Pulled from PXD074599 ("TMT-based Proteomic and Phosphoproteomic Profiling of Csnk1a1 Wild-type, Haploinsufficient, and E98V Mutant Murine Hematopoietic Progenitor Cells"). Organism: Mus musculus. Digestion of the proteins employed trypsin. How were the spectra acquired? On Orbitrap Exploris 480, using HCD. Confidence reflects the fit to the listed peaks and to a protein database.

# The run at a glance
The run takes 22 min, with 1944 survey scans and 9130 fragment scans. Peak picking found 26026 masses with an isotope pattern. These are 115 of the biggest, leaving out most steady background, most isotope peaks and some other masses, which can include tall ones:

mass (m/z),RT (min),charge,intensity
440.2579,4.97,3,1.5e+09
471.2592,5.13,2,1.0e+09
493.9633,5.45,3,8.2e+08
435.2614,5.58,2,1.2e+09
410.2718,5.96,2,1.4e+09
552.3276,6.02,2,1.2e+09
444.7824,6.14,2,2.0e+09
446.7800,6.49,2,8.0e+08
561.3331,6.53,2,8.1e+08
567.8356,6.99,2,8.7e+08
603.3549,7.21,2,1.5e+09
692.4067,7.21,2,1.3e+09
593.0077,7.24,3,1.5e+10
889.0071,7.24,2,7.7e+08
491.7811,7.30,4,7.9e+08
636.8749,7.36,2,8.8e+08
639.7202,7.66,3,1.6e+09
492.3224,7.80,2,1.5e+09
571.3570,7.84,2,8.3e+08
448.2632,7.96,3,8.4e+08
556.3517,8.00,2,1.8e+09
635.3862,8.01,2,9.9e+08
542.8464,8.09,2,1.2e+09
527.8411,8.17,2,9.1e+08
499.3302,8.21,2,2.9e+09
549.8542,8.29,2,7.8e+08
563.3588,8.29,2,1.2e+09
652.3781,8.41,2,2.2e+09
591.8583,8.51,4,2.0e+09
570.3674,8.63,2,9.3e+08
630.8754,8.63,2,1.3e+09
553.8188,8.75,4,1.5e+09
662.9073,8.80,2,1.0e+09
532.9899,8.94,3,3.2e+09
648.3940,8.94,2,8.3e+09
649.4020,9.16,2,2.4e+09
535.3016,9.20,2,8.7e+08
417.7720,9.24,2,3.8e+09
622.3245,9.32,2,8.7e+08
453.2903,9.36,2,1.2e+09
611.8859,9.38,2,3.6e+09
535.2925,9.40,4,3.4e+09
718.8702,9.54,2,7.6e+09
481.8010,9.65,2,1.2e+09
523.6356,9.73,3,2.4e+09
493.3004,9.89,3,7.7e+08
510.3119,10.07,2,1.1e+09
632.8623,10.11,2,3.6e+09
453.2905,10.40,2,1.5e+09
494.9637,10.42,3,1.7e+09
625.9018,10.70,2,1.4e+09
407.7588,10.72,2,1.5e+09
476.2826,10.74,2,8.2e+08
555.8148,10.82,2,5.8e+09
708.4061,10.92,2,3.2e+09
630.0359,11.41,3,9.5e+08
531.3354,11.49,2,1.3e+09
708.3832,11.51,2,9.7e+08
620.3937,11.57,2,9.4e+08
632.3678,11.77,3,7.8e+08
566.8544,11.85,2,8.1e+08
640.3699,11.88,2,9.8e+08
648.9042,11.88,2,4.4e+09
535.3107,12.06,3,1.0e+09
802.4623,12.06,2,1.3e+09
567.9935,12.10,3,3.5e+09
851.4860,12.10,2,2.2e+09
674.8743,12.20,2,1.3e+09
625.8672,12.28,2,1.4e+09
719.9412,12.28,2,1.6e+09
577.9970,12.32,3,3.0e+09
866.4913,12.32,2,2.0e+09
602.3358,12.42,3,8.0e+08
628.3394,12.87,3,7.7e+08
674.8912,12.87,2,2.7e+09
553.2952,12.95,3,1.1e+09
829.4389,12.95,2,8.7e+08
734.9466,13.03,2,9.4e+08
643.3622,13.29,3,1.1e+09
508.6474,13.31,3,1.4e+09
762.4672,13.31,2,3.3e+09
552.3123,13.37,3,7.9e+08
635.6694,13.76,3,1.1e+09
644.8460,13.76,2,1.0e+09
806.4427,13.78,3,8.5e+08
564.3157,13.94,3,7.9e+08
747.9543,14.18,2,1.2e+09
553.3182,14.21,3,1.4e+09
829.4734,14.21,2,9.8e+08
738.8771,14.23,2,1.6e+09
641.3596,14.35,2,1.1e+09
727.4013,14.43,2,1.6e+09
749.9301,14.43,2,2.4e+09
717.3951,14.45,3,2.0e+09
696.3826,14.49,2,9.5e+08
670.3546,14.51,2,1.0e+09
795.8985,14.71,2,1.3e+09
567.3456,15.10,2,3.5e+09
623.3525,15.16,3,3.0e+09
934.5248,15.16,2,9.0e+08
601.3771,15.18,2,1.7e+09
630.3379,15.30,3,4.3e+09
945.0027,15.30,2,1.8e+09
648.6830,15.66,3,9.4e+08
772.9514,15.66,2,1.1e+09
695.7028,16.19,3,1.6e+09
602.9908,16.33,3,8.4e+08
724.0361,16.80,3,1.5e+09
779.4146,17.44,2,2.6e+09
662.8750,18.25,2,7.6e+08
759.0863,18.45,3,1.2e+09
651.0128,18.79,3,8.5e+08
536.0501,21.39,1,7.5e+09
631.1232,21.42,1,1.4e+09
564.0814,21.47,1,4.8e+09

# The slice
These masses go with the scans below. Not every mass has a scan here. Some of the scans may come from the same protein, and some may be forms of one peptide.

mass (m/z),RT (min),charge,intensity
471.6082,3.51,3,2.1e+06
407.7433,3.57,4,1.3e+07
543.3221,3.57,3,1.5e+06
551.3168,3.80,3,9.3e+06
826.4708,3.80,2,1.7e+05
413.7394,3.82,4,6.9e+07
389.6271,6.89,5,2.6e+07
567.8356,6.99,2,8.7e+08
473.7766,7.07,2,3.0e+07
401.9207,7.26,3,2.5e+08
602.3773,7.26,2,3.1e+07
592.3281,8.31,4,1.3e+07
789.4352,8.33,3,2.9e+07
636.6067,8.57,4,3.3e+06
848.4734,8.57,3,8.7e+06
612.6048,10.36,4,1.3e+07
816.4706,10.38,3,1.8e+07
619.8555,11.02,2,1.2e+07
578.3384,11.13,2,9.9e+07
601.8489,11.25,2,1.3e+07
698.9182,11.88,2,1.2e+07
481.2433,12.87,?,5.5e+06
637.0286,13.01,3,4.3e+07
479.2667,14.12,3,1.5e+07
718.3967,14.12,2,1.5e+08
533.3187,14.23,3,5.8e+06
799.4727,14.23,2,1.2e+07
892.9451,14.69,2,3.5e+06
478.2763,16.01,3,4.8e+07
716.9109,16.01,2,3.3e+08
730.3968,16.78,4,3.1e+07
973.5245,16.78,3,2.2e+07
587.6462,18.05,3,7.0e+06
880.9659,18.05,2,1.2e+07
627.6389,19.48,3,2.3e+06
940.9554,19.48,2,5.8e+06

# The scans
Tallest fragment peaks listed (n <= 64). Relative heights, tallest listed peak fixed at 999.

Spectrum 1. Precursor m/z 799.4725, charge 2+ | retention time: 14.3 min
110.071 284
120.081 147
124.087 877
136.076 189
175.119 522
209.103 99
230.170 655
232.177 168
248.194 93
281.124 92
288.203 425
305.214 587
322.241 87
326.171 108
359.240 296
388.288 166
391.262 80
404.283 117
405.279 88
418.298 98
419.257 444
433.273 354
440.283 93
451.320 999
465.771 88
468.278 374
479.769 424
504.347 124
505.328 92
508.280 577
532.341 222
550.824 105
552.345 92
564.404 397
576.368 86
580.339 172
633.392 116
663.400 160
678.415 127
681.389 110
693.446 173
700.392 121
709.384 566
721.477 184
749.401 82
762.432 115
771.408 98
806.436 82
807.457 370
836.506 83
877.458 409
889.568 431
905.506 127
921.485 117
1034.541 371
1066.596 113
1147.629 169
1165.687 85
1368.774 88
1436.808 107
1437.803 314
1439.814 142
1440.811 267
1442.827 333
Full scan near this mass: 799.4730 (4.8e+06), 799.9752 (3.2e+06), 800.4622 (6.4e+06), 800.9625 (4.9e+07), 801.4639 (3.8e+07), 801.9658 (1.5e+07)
First choice: (tmtpro)-QFEPVEIK(tmtpro)
Confidence in the match: 0.99
Not ruled out: nothing close
Source protein: Protein SPT2 homolog (Spty2d1, Q68FG3)
Fragment annotation: y1 451.320, y2 564.404, y3 693.446, y5 889.568, y7 1165.687, b1 433.273, b2 580.339, b3 709.384, b4 806.436, b5 905.506, b6 1034.541, b7 1147.629, a1 405.279, a2 552.345, a3 681.389, int EPV 326.171, imm. F 120.081, intact tag 305.214

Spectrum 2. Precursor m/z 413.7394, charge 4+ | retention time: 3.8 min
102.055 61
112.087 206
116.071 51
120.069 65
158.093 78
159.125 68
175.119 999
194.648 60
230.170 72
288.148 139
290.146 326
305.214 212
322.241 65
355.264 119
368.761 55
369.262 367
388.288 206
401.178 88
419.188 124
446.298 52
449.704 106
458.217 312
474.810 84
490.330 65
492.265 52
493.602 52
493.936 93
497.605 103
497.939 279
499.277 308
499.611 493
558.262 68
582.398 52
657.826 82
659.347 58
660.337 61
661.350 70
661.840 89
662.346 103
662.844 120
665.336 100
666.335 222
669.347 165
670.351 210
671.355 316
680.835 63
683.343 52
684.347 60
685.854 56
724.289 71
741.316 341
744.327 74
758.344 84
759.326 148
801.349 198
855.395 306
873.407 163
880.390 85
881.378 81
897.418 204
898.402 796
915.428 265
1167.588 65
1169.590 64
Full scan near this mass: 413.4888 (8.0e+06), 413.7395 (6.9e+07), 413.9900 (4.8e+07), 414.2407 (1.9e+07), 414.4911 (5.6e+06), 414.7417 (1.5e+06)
First choice: (tmtpro)-K(tmtpro)PGGEREDR
Confidence in the match: 0.99
Not ruled out: nothing close
Source protein: Nucleolar transcription factor 1 (Ubtf, P25976)
Fragment annotation: y1 175.119, y2 290.146, y3 419.188, y4²⁺ 288.148, y8 915.428, y8²⁺ 458.217, b1²⁺ 369.262, b3²⁺ 446.298, b4²⁺ 474.810, y1-NH3 158.093, y3-H2O 401.178, y4-NH3 558.262, y6-NH3 744.327, y7-NH3 801.349, y8-H2O 897.418, y8-NH3 898.402, y8-NH3²⁺ 449.704, imm. E 102.055, imm. R-NH3 112.087, intact tag 305.214

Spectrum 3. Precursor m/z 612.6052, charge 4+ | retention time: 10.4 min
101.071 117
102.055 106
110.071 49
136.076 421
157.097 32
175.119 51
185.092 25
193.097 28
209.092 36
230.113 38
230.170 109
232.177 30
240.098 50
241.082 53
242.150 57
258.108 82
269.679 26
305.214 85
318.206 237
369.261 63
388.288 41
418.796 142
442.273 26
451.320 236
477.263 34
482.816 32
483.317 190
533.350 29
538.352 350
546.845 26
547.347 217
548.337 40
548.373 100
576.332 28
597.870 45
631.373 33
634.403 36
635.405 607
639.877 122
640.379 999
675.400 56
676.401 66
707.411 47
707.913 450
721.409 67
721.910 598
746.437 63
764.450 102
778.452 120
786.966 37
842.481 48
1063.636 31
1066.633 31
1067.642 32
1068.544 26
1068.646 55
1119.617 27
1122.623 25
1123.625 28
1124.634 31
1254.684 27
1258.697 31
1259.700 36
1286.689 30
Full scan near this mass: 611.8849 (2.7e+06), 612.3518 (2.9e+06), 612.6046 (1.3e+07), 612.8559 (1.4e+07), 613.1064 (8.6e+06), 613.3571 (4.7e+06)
First choice: (tmtpro)-K(tmtpro)VEQEGYLQEPSK(tmtpro)
Confidence in the match: 0.99
Not ruled out: nothing close
Source protein: Transcriptional activator Myb (Myb, P06876)
Fragment annotation: y1 451.320, y2 538.352, y2²⁺ 269.679, y3 635.405, y3²⁺ 318.206, y4 764.450, b1²⁺ 369.261, b2²⁺ 418.796, b3²⁺ 483.317, b4²⁺ 547.347, b6²⁺ 640.379, b7²⁺ 721.910, b8²⁺ 778.452, b9²⁺ 842.481, y4-H2O 746.437, b6-H2O²⁺ 631.373, int PS-CO 157.097, int PS 185.092, int EQ-CO 230.113, int EQ-H2O 240.098, int LQ 242.150, int EQ 258.108, imm. Q 101.071, imm. E 102.055, imm. Y 136.076, intact tag 305.214

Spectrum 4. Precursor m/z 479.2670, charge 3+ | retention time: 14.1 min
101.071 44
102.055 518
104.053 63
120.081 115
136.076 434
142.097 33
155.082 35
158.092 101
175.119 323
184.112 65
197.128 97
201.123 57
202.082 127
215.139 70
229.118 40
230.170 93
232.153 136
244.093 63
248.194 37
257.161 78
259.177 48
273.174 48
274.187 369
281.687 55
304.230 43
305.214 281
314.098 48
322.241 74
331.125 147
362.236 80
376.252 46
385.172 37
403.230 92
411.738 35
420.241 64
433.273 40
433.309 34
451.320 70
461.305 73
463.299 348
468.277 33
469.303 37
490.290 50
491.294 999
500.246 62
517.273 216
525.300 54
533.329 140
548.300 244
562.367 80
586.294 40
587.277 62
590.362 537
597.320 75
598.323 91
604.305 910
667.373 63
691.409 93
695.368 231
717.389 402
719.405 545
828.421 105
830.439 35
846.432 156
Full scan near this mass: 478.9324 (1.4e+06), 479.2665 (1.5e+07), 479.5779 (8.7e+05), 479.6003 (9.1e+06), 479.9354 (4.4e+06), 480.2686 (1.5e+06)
First choice: (tmtpro)-WVEISNEVR
Confidence in the match: 0.99
Not ruled out: nothing close
Source protein: Nucleolar transcription factor 1 (Ubtf, P25976)
Fragment annotation: y1 175.119, y2 274.187, y3 403.230, y4 517.273, y5 604.305, y6 717.389, y7 846.432, b1 491.294, b2 590.362, b3 719.405, y1-NH3 158.092, y2-NH3 257.161, y4-NH3 500.246, y5-H2O 586.294, y5-NH3 587.277, y7-H2O 828.421, a1 463.299, a2 562.367, a3 691.409, int IS 201.123, int SN 202.082, int VE 229.118, int NE 244.093, int SNE 331.125, imm. E 102.055, intact tag 305.214

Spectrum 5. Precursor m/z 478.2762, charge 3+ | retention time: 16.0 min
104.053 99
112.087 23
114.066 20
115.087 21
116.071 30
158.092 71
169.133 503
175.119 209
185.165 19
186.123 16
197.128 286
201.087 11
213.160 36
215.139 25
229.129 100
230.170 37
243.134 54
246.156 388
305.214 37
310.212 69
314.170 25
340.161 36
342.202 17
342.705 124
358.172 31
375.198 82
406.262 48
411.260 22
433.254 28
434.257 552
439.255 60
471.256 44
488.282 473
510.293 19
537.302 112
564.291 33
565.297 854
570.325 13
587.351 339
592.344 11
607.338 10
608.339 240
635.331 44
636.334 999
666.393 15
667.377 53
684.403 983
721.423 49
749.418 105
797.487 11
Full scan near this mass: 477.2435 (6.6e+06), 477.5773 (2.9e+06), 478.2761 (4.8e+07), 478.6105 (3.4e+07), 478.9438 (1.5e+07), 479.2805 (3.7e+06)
First choice: (tmtpro)-EMAIPVLEAR
Confidence in the match: 0.99
Not ruled out: nothing close
Source protein: Delta-1-pyrroline-5-carboxylate synthase (Aldh18a1, Q9Z110)
Fragment annotation: y1 175.119, y2 246.156, y3 375.198, y4 488.282, y5 587.351, y6 684.403, y6²⁺ 342.705, y7 797.487, b1 434.257, b2 565.297, b3 636.334, b4 749.418, y1-NH3 158.092, y2-NH3 229.129, y3-NH3 358.172, y4-NH3 471.256, y5-NH3 570.325, y6-H2O 666.393, y6-NH3 667.377, a1 406.262, a2 537.302, a3 608.339, a4 721.423, int PV-CO 169.133, int VL-CO 185.165, int PV 197.128, int EA 201.087, int VL 213.160, int LE-CO 215.139, int LE 243.134, int IPV 310.212, int LEA 314.170, int VLE 342.202, int PVLE 439.255, int PVLEA 510.293, imm. M 104.053, imm. R-NH3 112.087, intact tag 305.214

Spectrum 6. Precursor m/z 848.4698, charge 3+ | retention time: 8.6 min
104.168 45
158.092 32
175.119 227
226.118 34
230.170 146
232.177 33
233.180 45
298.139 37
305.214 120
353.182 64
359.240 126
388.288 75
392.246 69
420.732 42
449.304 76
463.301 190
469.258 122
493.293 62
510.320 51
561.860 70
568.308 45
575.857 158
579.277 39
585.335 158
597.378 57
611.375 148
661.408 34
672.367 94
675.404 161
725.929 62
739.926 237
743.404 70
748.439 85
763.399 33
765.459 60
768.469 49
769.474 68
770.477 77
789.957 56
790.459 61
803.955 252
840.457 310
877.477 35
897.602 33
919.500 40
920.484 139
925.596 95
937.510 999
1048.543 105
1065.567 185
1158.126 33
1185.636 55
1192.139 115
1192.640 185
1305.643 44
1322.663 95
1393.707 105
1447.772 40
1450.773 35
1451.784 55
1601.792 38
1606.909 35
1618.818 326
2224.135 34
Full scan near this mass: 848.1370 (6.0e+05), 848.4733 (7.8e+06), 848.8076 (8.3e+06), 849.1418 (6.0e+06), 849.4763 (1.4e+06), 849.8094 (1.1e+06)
First choice: (tmtpro)-STK(tmtpro)PQAQEQPPASPEALR
Confidence in the match: 0.99
Not ruled out: nothing close
Source protein: Proline dehydrogenase 1, mitochondrial (Prodh, Q9WU79)
Fragment annotation: y1 175.119, y3 359.240, y5 585.335, y6 672.367, y7 743.404, y8 840.457, y8²⁺ 420.732, y9 937.510, y9²⁺ 469.258, y10 1065.567, y12 1322.663, y13 1393.707, y15 1618.818, b1 392.246, b2 493.293, b3 925.596, b3²⁺ 463.301, b5²⁺ 575.857, b6²⁺ 611.375, b7²⁺ 675.404, b8²⁺ 739.926, b9 1606.909, b9²⁺ 803.955, y1-NH3 158.092, y5-NH3 568.308, y9-H2O 919.500, y9-NH3 920.484, y10-NH3 1048.543, y12-NH3 1305.643, y15-NH3 1601.792, a3 897.602, int PQ 226.118, int PEA 298.139, int PPAS 353.182, int PPASPE 579.277, intact tag 305.214

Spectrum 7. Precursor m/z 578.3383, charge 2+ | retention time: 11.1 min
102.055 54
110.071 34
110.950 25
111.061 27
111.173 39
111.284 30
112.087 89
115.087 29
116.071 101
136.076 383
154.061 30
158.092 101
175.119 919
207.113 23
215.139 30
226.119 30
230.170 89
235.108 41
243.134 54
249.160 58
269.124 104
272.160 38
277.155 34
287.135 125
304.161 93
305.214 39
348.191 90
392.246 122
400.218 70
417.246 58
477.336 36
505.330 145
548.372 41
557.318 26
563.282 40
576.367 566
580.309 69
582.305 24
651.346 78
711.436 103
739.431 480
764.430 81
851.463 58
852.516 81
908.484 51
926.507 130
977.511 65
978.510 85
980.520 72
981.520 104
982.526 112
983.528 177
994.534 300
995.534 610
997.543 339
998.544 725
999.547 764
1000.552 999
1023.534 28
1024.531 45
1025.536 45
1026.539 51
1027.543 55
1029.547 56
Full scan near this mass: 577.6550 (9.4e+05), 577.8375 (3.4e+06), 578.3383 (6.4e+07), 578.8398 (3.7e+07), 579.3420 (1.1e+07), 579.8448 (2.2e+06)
First choice: (tmtpro)-SLAYIER
Confidence in the match: 0.99
Not ruled out: nothing close
Source protein: MORC family CW-type zinc finger protein 3 (Morc3, F7BJB9)
Fragment annotation: y1 175.119, y2 304.161, y3 417.246, y4 580.309, y5 651.346, y6 764.430, b1 392.246, b2 505.330, b3 576.367, b4 739.431, b5 852.516, y1-NH3 158.092, y2-NH3 287.135, y3-NH3 400.218, y4-NH3 563.282, a2 477.336, a3 548.372, a4 711.436, int LAY 348.191, imm. E 102.055, imm. R-NH3 112.087, imm. Y 136.076, intact tag 305.214

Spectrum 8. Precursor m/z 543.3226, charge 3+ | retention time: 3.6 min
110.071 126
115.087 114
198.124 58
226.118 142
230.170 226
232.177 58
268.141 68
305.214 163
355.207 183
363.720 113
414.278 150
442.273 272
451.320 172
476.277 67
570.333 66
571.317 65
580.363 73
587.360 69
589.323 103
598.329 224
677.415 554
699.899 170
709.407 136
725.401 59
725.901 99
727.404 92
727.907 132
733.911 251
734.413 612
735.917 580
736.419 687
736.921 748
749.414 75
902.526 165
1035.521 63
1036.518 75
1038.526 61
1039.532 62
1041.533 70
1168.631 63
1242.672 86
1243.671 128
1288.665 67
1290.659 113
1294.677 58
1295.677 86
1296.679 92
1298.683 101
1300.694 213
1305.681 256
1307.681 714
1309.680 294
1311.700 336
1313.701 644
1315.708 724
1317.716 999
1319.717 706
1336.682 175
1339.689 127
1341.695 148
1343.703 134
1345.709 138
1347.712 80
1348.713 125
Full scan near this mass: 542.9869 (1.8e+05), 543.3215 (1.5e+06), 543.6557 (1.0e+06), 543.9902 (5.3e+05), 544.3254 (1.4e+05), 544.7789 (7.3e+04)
First choice: (tmtpro)-HQRPQPEK(tmtpro)
Confidence in the match: 0.99
Not ruled out: nothing close
Source protein: Pre-mRNA-splicing factor SLU7 (Slu7, Q8BHJ9)
Fragment annotation: y1 451.320, y2 580.363, y3 677.415, y5 902.526, b1 442.273, b2 570.333, b3²⁺ 363.720, b5²⁺ 476.277, b7²⁺ 589.323, b3-NH3 709.407, b3-NH3²⁺ 355.207, a1 414.278, imm. H 110.071, intact tag 305.214

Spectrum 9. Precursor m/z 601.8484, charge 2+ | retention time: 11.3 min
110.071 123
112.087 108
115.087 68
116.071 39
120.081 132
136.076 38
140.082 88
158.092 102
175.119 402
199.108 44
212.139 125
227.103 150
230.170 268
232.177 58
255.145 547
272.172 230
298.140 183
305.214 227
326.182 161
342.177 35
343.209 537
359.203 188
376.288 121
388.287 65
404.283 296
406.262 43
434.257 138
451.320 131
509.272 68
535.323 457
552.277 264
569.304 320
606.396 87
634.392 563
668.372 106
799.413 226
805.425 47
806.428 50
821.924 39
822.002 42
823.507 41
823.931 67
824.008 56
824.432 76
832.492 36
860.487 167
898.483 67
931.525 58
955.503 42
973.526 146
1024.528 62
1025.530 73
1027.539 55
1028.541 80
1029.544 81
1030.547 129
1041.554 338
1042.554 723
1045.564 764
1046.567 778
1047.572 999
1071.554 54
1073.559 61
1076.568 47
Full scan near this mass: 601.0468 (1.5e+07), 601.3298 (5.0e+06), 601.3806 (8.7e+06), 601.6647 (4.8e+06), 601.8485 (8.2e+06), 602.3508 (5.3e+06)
First choice: (tmtpro)-VMVPEAPR
Confidence in the match: 0.99
Not ruled out: nothing close
Source protein: Hydroxyacyl-thioester dehydratase type 2 (Rpp14, J3QMX0)
Fragment annotation: y1 175.119, y2 272.172, y3 343.209, y5 569.304, y6 668.372, y7 799.413, b1 404.283, b2 535.323, b3 634.392, b5 860.487, b6 931.525, y1-NH3 158.092, y2-NH3 255.145, y3-NH3 326.182, y5-NH3 552.277, a1 376.288, a3 606.396, a5 832.492, int PEA 298.140, imm. R-NH3 112.087, intact tag 305.214

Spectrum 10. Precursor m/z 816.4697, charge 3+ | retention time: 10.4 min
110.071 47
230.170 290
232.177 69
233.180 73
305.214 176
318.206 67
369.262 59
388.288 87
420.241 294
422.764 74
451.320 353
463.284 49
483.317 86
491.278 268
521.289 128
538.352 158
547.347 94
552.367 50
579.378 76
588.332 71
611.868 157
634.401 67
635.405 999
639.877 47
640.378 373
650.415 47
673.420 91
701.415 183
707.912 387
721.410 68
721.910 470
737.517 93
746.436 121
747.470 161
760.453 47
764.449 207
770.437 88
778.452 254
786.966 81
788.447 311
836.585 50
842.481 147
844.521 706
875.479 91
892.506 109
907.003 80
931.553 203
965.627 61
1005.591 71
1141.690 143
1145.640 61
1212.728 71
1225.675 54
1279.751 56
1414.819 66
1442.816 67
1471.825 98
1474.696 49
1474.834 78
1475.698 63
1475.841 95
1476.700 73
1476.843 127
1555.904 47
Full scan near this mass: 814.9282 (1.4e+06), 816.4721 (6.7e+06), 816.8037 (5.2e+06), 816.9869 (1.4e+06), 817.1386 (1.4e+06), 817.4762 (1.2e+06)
The same neutral mass as scan 3, at another charge and at about the same time. The peaks in common include that scan's b7²⁺, b8²⁺, b9²⁺, y1, y2, y3, y3²⁺ and y4.
First choice: (tmtpro)-K(tmtpro)VEQEGYLQEPSK(tmtpro)
Confidence in the match: 0.99
Not ruled out: nothing close
Source protein: Transcriptional activator Myb (Myb, P06876)
Fragment annotation: y1 451.320, y2 538.352, y3 635.405, y3²⁺ 318.206, y4 764.449, y5 892.506, y6 1005.591, y8 1225.675, b1 737.517, b1²⁺ 369.262, b2 836.585, b3 965.627, b3²⁺ 483.317, b4²⁺ 547.347, b5²⁺ 611.868, b6 1279.751, b6²⁺ 640.378, b7 1442.816, b7²⁺ 721.910, b8 1555.904, b8²⁺ 778.452, b9²⁺ 842.481, b10²⁺ 907.003, y4-H2O 746.436, y5-NH3 875.479, a7 1414.819, intact tag 305.214

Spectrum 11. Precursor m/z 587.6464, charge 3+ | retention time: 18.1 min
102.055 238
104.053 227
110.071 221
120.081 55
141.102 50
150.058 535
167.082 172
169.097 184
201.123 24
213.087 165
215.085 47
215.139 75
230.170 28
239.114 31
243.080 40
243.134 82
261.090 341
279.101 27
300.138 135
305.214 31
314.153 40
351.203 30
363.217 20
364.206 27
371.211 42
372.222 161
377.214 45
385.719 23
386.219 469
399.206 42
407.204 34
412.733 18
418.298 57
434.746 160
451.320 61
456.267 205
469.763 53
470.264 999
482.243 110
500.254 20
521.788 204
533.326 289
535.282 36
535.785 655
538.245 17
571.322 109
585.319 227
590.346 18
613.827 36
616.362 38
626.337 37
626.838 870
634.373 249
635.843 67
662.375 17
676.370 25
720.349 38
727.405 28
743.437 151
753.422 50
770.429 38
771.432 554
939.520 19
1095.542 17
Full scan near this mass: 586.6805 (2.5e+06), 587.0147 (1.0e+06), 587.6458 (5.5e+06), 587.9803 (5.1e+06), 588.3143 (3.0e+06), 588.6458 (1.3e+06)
First choice: (tmtpro)-LDTHPAMVTVLEM
Confidence in the match: 0.99
Not ruled out: nothing close
Source protein: Heat shock protein 75 kDa, mitochondrial (Trap1, Q9CQN1)
Fragment annotation: y1 150.058, y2 279.101, b1 418.298, b2 533.326, b3 634.373, b4 771.432, b4²⁺ 386.219, b5²⁺ 434.746, b6 939.520, b6²⁺ 470.264, b7²⁺ 535.785, b8²⁺ 585.319, b9²⁺ 635.843, y2-H2O 261.090, b3-H2O 616.362, b4-H2O 753.422, b4-H2O²⁺ 377.214, b9-H2O²⁺ 626.838, b10-H2O²⁺ 676.370, a4 743.437, int PA-CO 141.102, int PA 169.097, int VT 201.123, int LE-CO 215.139, int TH 239.114, int LE 243.134, int PAM 300.138, int PAMV 399.206, int THPA 407.204, int PAMVT 500.254, imm. E 102.055, imm. M 104.053, imm. H 110.071, intact tag 305.214

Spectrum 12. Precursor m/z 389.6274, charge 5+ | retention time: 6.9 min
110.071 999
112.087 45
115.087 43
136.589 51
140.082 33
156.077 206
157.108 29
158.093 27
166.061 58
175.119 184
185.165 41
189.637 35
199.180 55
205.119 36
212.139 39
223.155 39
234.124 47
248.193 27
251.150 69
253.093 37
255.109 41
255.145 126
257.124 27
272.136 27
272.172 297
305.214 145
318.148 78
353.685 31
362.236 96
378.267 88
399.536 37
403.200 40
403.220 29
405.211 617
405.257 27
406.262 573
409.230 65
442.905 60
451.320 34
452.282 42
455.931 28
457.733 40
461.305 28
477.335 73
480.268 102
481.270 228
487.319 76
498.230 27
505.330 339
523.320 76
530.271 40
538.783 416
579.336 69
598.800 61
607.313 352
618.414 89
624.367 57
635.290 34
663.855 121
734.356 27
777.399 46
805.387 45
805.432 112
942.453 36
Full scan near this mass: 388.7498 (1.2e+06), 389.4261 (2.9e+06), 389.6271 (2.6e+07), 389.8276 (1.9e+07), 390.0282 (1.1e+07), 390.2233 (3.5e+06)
First choice: (tmtpro)-TVILHDRPEVAHPR
Confidence in the match: 0.99
Not ruled out: nothing close
Source protein: SAFB-like transcription modulator (Sltm, Q8CH25)
Fragment annotation: y1 175.119, y2 272.172, y2²⁺ 136.589, y3 409.230, y3²⁺ 205.119, y4 480.268, y5 579.336, y7 805.432, y7²⁺ 403.220, y8²⁺ 481.270, y9²⁺ 538.783, y10²⁺ 607.313, y10³⁺ 405.211, y11²⁺ 663.855, y11³⁺ 442.905, b1 406.262, b2 505.330, b3 618.414, b9³⁺ 455.931, y1-H2O 157.108, y1-NH3 158.093, y2-NH3 255.145, y9-NH3²⁺ 530.271, y10-NH3²⁺ 598.800, b2-H2O 487.319, a1 378.267, a2 477.335, int LH-CO 223.155, int LH 251.150, int HD 253.093, int DR 272.136, int DRPE 498.230, imm. H 110.071, imm. R-NH3 112.087, intact tag 305.214

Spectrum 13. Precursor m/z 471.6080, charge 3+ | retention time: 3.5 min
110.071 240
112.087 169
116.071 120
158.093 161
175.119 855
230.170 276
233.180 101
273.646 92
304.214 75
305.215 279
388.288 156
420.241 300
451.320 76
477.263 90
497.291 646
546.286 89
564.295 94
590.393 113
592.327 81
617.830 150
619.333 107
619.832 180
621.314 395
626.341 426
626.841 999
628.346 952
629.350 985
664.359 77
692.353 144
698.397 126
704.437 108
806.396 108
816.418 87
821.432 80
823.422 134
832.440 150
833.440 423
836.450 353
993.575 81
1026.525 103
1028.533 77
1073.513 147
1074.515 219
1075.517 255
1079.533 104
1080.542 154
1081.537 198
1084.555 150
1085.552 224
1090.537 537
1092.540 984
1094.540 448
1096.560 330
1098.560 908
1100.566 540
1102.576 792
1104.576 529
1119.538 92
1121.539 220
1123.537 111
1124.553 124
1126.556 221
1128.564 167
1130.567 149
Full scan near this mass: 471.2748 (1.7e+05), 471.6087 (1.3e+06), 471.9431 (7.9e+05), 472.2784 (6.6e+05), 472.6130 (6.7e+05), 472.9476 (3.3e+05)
First choice: (tmtpro)-DGSGANK(tmtpro)R
Confidence in the match: 0.99
Not ruled out: nothing close
Source protein: Proline dehydrogenase 1, mitochondrial (Prodh, Q9WU79)
Fragment annotation: y1 175.119, y2²⁺ 304.214, y7 993.575, y7²⁺ 497.291, b1 420.241, b2 477.263, b3 564.295, b4 621.314, b5 692.353, b6 806.396, y1-NH3 158.093, y2-NH3 590.393, y3-NH3 704.437, b3-H2O 546.286, a5 664.359, imm. R-NH3 112.087, intact tag 305.215

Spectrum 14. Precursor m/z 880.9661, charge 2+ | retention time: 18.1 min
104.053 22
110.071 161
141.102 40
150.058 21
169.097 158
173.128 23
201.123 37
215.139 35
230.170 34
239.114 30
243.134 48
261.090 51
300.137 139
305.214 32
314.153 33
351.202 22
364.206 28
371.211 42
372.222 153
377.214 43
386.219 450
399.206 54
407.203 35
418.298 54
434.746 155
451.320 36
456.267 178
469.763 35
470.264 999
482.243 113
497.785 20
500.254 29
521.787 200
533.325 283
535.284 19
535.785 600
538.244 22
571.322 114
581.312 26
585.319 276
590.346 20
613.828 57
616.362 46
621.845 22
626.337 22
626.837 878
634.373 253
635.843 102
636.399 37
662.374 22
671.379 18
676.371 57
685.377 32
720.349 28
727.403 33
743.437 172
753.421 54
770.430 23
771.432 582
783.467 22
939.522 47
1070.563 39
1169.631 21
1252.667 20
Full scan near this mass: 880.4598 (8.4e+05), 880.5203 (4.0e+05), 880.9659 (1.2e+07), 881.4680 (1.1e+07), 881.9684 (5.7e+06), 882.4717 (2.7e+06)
Same neutral mass as scan 11, at another charge and at about the same time. Shared peaks include that scan's b3, b4, b6, b6²⁺, b7²⁺, b8²⁺, b9²⁺ and y1.
First choice: (tmtpro)-LDTHPAMVTVLEM
Confidence in the match: 0.99
Not ruled out: nothing close
Source protein: Heat shock protein 75 kDa, mitochondrial (Trap1, Q9CQN1)
Fragment annotation: y1 150.058, b1 418.298, b2 533.325, b3 634.373, b4 771.432, b6 939.522, b6²⁺ 470.264, b7 1070.563, b7²⁺ 535.785, b8 1169.631, b8²⁺ 585.319, b9²⁺ 635.843, b10²⁺ 685.377, y2-H2O 261.090, b3-H2O 616.362, b4-H2O 753.421, b9-H2O 1252.667, b9-H2O²⁺ 626.837, b10-H2O²⁺ 676.371, a4 743.437, int PA-CO 141.102, int PA 169.097, int VT-CO 173.128, int VT 201.123, int LE-CO 215.139, int TH 239.114, int LE 243.134, int PAM 300.137, int PAMV 399.206, int THPA 407.203, int PAMVT 500.254, imm. M 104.053, imm. H 110.071, intact tag 305.214

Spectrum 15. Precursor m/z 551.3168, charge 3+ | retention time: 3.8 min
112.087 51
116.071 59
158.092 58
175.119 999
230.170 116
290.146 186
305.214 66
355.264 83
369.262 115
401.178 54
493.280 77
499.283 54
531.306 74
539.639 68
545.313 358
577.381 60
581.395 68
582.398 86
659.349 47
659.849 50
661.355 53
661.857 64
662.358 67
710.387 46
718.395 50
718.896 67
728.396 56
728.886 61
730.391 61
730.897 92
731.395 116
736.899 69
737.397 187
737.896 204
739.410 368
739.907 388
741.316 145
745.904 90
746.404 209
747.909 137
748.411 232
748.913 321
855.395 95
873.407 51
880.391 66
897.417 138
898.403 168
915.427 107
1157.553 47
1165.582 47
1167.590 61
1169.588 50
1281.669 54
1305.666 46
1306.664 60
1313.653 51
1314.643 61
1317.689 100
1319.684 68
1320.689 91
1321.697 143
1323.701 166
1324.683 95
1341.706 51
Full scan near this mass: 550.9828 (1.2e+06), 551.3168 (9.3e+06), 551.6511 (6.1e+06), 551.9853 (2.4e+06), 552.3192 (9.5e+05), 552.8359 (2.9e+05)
The same neutral mass as scan 2, in a different charge state and at about the same time. Recurring here: scan 2's b1²⁺, y1, y2 and y8.
First choice: (tmtpro)-K(tmtpro)PGGEREDR
Confidence in the match: 0.90
Not ruled out: nothing close
Source protein: Nucleolar transcription factor 1 (Ubtf, P25976)
Fragment annotation: y1 175.119, y2 290.146, y8 915.427, b1²⁺ 369.262, b8²⁺ 739.410, y1-NH3 158.092, y3-H2O 401.178, y8-H2O 897.417, y8-NH3 898.403, b8-NH3²⁺ 730.897, p-H2O³⁺ 545.313, imm. R-NH3 112.087, intact tag 305.214, b8-NH3²⁺ 13C 731.395, b8²⁺ 13C 739.907

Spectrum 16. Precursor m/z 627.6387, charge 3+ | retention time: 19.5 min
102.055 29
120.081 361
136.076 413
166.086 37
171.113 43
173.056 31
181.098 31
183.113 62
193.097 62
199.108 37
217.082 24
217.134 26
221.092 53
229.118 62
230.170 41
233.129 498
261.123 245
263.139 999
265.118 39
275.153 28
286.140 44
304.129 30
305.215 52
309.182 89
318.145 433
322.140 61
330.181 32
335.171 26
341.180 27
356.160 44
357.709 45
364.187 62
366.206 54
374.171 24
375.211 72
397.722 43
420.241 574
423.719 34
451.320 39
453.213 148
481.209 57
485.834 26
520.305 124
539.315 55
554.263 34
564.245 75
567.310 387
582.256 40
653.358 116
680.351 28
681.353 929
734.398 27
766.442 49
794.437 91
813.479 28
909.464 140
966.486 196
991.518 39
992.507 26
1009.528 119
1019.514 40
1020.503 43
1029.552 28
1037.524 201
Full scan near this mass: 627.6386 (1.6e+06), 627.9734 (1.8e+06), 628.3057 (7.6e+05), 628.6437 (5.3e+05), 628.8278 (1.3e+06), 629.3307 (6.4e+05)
First choice: (tmtpro)-DFNLDGAPYGYTPF
Confidence in the match: 0.99
Not ruled out: nothing close
Source protein: UDP-glucose:glycoprotein glucosyltransferase 1 (Uggt1, Q6P5E4)
Fragment annotation: y1 166.086, y2 263.139, y3 364.187, b1 420.241, b2 567.310, b3 681.353, b4 794.437, b5 909.464, b6 966.486, b7 1037.524, b7-H2O 1019.514, b7-NH3 1020.503, a2 539.315, a3 653.358, a4 766.442, a7 1009.528, int TP-CO 171.113, int DG 173.056, int TP-H2O 181.098, int YG-CO 193.097, int TP 199.108, int YG 221.092, int LD 229.118, int PY-CO 233.129, int PY 261.123, int YT 265.118, int LDG 286.140, int GYT-H2O 304.129, int PYG 318.145, int GYT 322.140, int PYGY 481.209, int PYGYT 582.256, imm. F 120.081, imm. Y 136.076, intact tag 305.215

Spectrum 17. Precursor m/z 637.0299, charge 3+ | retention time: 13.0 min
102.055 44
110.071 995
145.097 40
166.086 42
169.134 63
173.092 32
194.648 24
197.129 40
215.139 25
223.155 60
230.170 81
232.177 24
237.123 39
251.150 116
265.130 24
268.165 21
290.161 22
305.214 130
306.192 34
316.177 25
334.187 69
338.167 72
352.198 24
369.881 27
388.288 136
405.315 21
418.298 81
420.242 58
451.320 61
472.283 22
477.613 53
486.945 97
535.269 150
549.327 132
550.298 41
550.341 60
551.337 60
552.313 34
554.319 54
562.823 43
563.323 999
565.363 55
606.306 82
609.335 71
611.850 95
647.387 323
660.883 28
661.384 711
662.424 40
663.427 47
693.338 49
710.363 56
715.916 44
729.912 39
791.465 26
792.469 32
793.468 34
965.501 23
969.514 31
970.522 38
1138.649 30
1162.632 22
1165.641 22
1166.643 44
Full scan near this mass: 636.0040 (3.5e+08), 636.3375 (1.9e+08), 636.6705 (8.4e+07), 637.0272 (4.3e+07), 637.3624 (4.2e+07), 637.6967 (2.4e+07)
First choice: (tmtpro)-DDASK(tmtpro)PVHLTAF
Confidence in the match: 0.99
Not ruled out: nothing close
Source protein: Large ribosomal subunit protein uL3 (Rpl3, P27659)
Fragment annotation: y1 166.086, y2 237.123, y3 338.167, b1 420.242, b2 535.269, b3 606.306, b4 693.338, b5²⁺ 563.323, b6²⁺ 611.850, b7²⁺ 661.384, b8²⁺ 729.912, b5-H2O²⁺ 554.319, int TA-CO 145.097, int PV-CO 169.134, int TA 173.092, int PV 197.129, int LT 215.139, int HL-CO 223.155, int HL 251.150, int PVH 334.187, int HLT 352.198, imm. H 110.071, intact tag 305.214

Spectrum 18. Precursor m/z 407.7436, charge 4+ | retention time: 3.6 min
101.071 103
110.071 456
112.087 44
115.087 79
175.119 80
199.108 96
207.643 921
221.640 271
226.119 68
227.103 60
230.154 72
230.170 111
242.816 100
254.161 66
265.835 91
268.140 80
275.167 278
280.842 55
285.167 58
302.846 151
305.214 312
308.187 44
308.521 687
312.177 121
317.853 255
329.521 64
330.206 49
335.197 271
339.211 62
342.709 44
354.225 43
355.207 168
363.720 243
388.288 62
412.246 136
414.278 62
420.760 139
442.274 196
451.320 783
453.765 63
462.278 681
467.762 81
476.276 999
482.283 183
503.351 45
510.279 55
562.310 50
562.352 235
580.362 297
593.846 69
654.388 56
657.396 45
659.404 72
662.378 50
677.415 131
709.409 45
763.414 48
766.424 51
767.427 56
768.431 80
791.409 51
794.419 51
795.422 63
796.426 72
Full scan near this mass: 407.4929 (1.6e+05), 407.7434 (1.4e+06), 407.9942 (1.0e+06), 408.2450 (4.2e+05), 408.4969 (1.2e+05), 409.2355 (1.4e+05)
The same neutral mass as scan 8, in a different charge state and at about the same time. Recurring here: scan 8's b1, b3²⁺, b5²⁺, y1, y2 and y3.
First choice: (tmtpro)-HQRPQPEK(tmtpro)
Confidence in the match: 0.99
Not ruled out: nothing close
Source protein: Pre-mRNA-splicing factor SLU7 (Slu7, Q8BHJ9)
Fragment annotation: y1 451.320, y2 580.362, y3 677.415, y3²⁺ 339.211, y7²⁺ 593.846, b1 442.274, b1²⁺ 221.640, b3²⁺ 363.720, b3³⁺ 242.816, b4²⁺ 412.246, b4³⁺ 275.167, b5²⁺ 476.276, b5³⁺ 317.853, y2-H2O 562.352, y3-H2O 659.404, y3-H2O²⁺ 330.206, b3-NH3 709.409, b3-NH3²⁺ 355.207, b5-NH3²⁺ 467.762, a1 414.278, int PE-CO 199.108, int PQ 226.119, int PE 227.103, int RP 254.161, int QR 285.167, int QRPQ 510.279, imm. Q 101.071, imm. H 110.071, imm. R-NH3 112.087, intact tag 305.214

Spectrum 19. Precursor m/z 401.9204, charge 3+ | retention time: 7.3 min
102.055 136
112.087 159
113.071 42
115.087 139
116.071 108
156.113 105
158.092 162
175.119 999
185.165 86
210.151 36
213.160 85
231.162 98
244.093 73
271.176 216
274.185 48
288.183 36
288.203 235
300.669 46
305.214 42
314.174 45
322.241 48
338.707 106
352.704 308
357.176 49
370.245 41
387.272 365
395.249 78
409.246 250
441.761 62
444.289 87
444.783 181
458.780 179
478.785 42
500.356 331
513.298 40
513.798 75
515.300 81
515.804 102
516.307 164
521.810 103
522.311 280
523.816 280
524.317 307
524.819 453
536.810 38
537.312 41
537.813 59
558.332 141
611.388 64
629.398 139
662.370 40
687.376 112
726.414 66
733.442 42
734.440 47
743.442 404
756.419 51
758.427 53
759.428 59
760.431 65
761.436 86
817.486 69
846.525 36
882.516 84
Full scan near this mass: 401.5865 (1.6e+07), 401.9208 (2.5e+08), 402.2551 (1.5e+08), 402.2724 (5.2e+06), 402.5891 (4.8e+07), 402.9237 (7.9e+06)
First choice: (tmtpro)-RNELVIR
Confidence in the match: 0.99
Not ruled out: nothing close
Source protein: Glucose-6-phosphate 1-dehydrogenase 2 (G6pd2, P97324) (or a close relative)
Fragment annotation: y1 175.119, y2 288.203, y3 387.272, y4 500.356, y5 629.398, y6 743.442, b1²⁺ 231.162, b2²⁺ 288.183, b3²⁺ 352.704, b4 817.486, b4²⁺ 409.246, b5²⁺ 458.780, y1-NH3 158.092, y2-NH3 271.176, y3-NH3 370.245, y5-H2O 611.388, y6-NH3 726.414, b2-NH3 558.332, b3-NH3 687.376, int LV-CO 185.165, int LV 213.160, int NE 244.093, int NEL 357.176, imm. E 102.055, imm. R-NH3 112.087, intact tag 305.214

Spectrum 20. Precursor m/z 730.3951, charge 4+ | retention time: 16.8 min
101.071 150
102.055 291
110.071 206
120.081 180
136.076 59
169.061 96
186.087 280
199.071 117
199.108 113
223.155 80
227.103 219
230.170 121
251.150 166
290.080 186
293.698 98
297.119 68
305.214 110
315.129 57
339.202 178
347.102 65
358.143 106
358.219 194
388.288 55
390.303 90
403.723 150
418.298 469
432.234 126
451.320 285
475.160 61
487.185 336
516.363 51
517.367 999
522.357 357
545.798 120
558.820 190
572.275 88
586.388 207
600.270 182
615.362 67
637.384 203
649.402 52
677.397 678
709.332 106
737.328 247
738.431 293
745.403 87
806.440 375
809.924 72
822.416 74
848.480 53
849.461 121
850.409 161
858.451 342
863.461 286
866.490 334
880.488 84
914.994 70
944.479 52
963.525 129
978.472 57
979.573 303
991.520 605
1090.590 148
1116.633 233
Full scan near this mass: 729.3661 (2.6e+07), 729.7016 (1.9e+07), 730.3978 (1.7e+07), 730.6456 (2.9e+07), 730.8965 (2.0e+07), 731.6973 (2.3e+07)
First choice: (tmtpro)-LVC(cam)EGQVLPEMEIHLQTDAK(tmtpro)
Confidence in the match: 0.99
Not ruled out: nothing close
Source protein: Heat shock protein 75 kDa, mitochondrial (Trap1, Q9CQN1)
Fragment annotation: y1 451.320, y2 522.357, y3 637.384, y4 738.431, y5 866.490, y6 979.573, y7 1116.633, y7²⁺ 558.820, y8²⁺ 615.362, y10²⁺ 745.403, y11²⁺ 809.924, y12²⁺ 858.451, y13²⁺ 914.994, b1 418.298, b2 517.367, b3 677.397, b4 806.440, b5 863.461, b6 991.520, b7 1090.590, y5-H2O 848.480, y5-NH3 849.461, a1 390.303, a3 649.402, a6 963.525, int GQ 186.087, int PE-CO 199.108, int IH-CO 223.155, int PE 227.103, int IH 251.150, int C(cam)E 290.080, int EGQ-H2O 297.119, int EGQ 315.129, int C(cam)EG 347.102, int PEM 358.143, int C(cam)EGQ 475.160, int PEME 487.185, int PEMEI 600.270, int PEMEIH 737.328, imm. Q 101.071, imm. E 102.055, imm. H 110.071, intact tag 305.214

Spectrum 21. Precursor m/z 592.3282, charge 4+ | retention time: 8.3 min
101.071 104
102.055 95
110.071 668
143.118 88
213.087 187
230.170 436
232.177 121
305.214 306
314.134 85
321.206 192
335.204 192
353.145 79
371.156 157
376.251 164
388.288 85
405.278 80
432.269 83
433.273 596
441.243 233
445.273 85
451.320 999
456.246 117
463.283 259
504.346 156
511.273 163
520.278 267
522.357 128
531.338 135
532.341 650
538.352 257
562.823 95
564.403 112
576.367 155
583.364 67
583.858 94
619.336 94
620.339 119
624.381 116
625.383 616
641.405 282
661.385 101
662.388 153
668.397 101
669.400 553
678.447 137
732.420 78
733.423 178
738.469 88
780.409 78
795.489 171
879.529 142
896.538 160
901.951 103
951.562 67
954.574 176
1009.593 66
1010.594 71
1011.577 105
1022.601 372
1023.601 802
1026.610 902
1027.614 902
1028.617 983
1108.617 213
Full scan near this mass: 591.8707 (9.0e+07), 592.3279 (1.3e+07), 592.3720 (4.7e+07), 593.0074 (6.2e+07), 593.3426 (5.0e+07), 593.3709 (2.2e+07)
First choice: (tmtpro)-ASLQSGSRPGQEGEGGLK(tmtpro)
Confidence in the match: 0.90
Not ruled out: nothing close
Source protein: Protein HEXIM1 (Hexim1, Q8R409)
Fragment annotation: y1 451.320, y2 564.403, y4 678.447, b1 376.251, b2 463.283, b3 576.367, b13²⁺ 780.409, b16²⁺ 901.951, b2-H2O 445.273, imm. Q 101.071, imm. E 102.055, intact tag 305.214

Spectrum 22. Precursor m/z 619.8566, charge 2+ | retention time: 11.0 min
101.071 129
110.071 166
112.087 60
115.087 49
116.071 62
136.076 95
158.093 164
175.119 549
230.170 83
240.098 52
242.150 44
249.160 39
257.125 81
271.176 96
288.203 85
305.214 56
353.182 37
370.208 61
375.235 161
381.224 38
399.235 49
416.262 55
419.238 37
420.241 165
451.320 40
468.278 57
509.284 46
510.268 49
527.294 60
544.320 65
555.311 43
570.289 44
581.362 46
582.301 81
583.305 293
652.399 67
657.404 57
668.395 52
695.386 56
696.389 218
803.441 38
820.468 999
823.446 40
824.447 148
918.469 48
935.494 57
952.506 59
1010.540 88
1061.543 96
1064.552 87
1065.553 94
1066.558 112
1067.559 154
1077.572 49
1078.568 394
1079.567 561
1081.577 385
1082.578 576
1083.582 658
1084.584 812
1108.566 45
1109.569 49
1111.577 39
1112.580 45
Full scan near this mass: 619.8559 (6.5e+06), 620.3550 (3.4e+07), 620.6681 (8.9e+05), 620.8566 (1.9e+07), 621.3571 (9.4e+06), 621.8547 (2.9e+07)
First choice: (tmtpro)-YIAPDSIR
Confidence in the match: 0.90
Not ruled out: nothing close
Source protein: Nucleoside diphosphate kinase 6 (Nme6, O88425)
Fragment annotation: y1 175.119, y2 288.203, y3 375.235, b1 468.278, b2 581.362, b3 652.399, y1-NH3 158.093, y2-NH3 271.176, y5-NH3 570.289, imm. R-NH3 112.087, imm. Y 136.076, intact tag 305.214

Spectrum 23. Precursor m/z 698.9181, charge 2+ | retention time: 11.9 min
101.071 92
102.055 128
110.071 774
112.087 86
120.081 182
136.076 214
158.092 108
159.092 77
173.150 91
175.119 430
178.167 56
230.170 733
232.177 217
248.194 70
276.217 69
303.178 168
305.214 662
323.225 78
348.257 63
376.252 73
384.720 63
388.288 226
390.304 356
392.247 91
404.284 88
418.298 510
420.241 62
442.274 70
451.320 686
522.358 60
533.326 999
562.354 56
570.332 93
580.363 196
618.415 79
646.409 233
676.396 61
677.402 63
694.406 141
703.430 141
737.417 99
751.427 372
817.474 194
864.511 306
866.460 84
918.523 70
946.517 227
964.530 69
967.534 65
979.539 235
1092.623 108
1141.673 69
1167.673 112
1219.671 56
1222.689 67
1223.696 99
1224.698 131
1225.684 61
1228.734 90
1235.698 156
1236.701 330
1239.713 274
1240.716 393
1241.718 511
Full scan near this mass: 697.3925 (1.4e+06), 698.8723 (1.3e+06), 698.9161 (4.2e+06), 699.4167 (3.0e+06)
First choice: (tmtpro)-LDIGNEK(tmtpro)
Confidence in the match: 0.99
Not ruled out: nothing close
Source protein: Ankyrin repeat domain-containing protein 27 (Ankrd27, Q3UMR0)
Fragment annotation: y1 451.320, y2 580.363, y3 694.406, y4 751.427, y5 864.511, y6 979.539, b1 418.298, b2 533.326, b3 646.409, b4 703.430, b5 817.474, b6 946.517, y2-H2O 562.354, y3-H2O 676.396, a1 390.304, a3 618.415, a6 918.523, imm. E 102.055, intact tag 305.214

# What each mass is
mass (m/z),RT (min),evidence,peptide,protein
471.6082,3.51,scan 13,(tmtpro)-DGSGANK(tmtpro)R,Prodh
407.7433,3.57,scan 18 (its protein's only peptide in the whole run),(tmtpro)-HQRPQPEK(tmtpro),Slu7 (rests on one peptide)
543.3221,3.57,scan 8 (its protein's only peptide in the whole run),(tmtpro)-HQRPQPEK(tmtpro),Slu7 (rests on one peptide)
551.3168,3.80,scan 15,(tmtpro)-K(tmtpro)PGGEREDR,Ubtf
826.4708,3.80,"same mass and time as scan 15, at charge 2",(tmtpro)-K(tmtpro)PGGEREDR,Ubtf
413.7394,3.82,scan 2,(tmtpro)-K(tmtpro)PGGEREDR,Ubtf
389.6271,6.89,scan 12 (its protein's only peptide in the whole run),(tmtpro)-TVILHDRPEVAHPR,Sltm (rests on one peptide)
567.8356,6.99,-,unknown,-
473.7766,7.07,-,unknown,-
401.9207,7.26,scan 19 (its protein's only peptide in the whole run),(tmtpro)-RNELVIR,G6pd2 (or a close relative) (rests on one peptide)
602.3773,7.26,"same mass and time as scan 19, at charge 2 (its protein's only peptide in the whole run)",(tmtpro)-RNELVIR,G6pd2 (or a close relative) (rests on one peptide)
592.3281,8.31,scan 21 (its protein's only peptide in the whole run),(tmtpro)-ASLQSGSRPGQEGEGGLK(tmtpro),Hexim1 (rests on one peptide)
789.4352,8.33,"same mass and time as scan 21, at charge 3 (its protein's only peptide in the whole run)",(tmtpro)-ASLQSGSRPGQEGEGGLK(tmtpro),Hexim1 (rests on one peptide)
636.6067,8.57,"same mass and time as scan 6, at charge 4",(tmtpro)-STK(tmtpro)PQAQEQPPASPEALR,Prodh
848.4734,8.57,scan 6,(tmtpro)-STK(tmtpro)PQAQEQPPASPEALR,Prodh
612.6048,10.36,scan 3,(tmtpro)-K(tmtpro)VEQEGYLQEPSK(tmtpro),Myb
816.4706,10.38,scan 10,(tmtpro)-K(tmtpro)VEQEGYLQEPSK(tmtpro),Myb
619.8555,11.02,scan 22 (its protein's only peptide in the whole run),(tmtpro)-YIAPDSIR,Nme6 (rests on one peptide)
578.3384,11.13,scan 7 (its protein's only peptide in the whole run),(tmtpro)-SLAYIER,Morc3 (rests on one peptide)
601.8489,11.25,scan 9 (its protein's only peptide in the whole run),(tmtpro)-VMVPEAPR,Rpp14 (rests on one peptide)
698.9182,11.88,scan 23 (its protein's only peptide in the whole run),(tmtpro)-LDIGNEK(tmtpro),Ankrd27 (rests on one peptide)
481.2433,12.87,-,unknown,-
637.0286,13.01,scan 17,(tmtpro)-DDASK(tmtpro)PVHLTAF,Rpl3
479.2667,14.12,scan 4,(tmtpro)-WVEISNEVR,Ubtf
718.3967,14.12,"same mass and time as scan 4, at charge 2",(tmtpro)-WVEISNEVR,Ubtf
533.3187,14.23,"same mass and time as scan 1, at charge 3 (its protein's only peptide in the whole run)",(tmtpro)-QFEPVEIK(tmtpro),Spty2d1 (rests on one peptide)
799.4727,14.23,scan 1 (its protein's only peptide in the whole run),(tmtpro)-QFEPVEIK(tmtpro),Spty2d1 (rests on one peptide)
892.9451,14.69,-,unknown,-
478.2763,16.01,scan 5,(tmtpro)-EMAIPVLEAR,Aldh18a1
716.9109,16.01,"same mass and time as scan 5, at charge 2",(tmtpro)-EMAIPVLEAR,Aldh18a1
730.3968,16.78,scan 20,(tmtpro)-LVC(cam)EGQVLPEMEIHLQTDAK(tmtpro),Trap1
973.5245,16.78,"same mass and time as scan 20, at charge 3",(tmtpro)-LVC(cam)EGQVLPEMEIHLQTDAK(tmtpro),Trap1
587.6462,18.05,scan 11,(tmtpro)-LDTHPAMVTVLEM,Trap1
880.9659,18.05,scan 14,(tmtpro)-LDTHPAMVTVLEM,Trap1
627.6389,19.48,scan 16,(tmtpro)-DFNLDGAPYGYTPF,Uggt1
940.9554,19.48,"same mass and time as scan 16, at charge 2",(tmtpro)-DFNLDGAPYGYTPF,Uggt1

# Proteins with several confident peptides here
- Scans 2, 4 and 15: 2 peptides of Nucleolar transcription factor 1 (Ubtf, P25976). These scans cover residues 72-80 and 470-478 of its 765 residues.
- Scans 6 and 13: 2 peptides of Proline dehydrogenase 1, mitochondrial (Prodh, Q9WU79). These scans cover residues 20-37 and 169-176 of its 599 residues.
- Scans 11, 14 and 20: 2 peptides of Heat shock protein 75 kDa, mitochondrial (Trap1, Q9CQN1). These scans cover residues 133-152 and 605-617 of its 706 residues.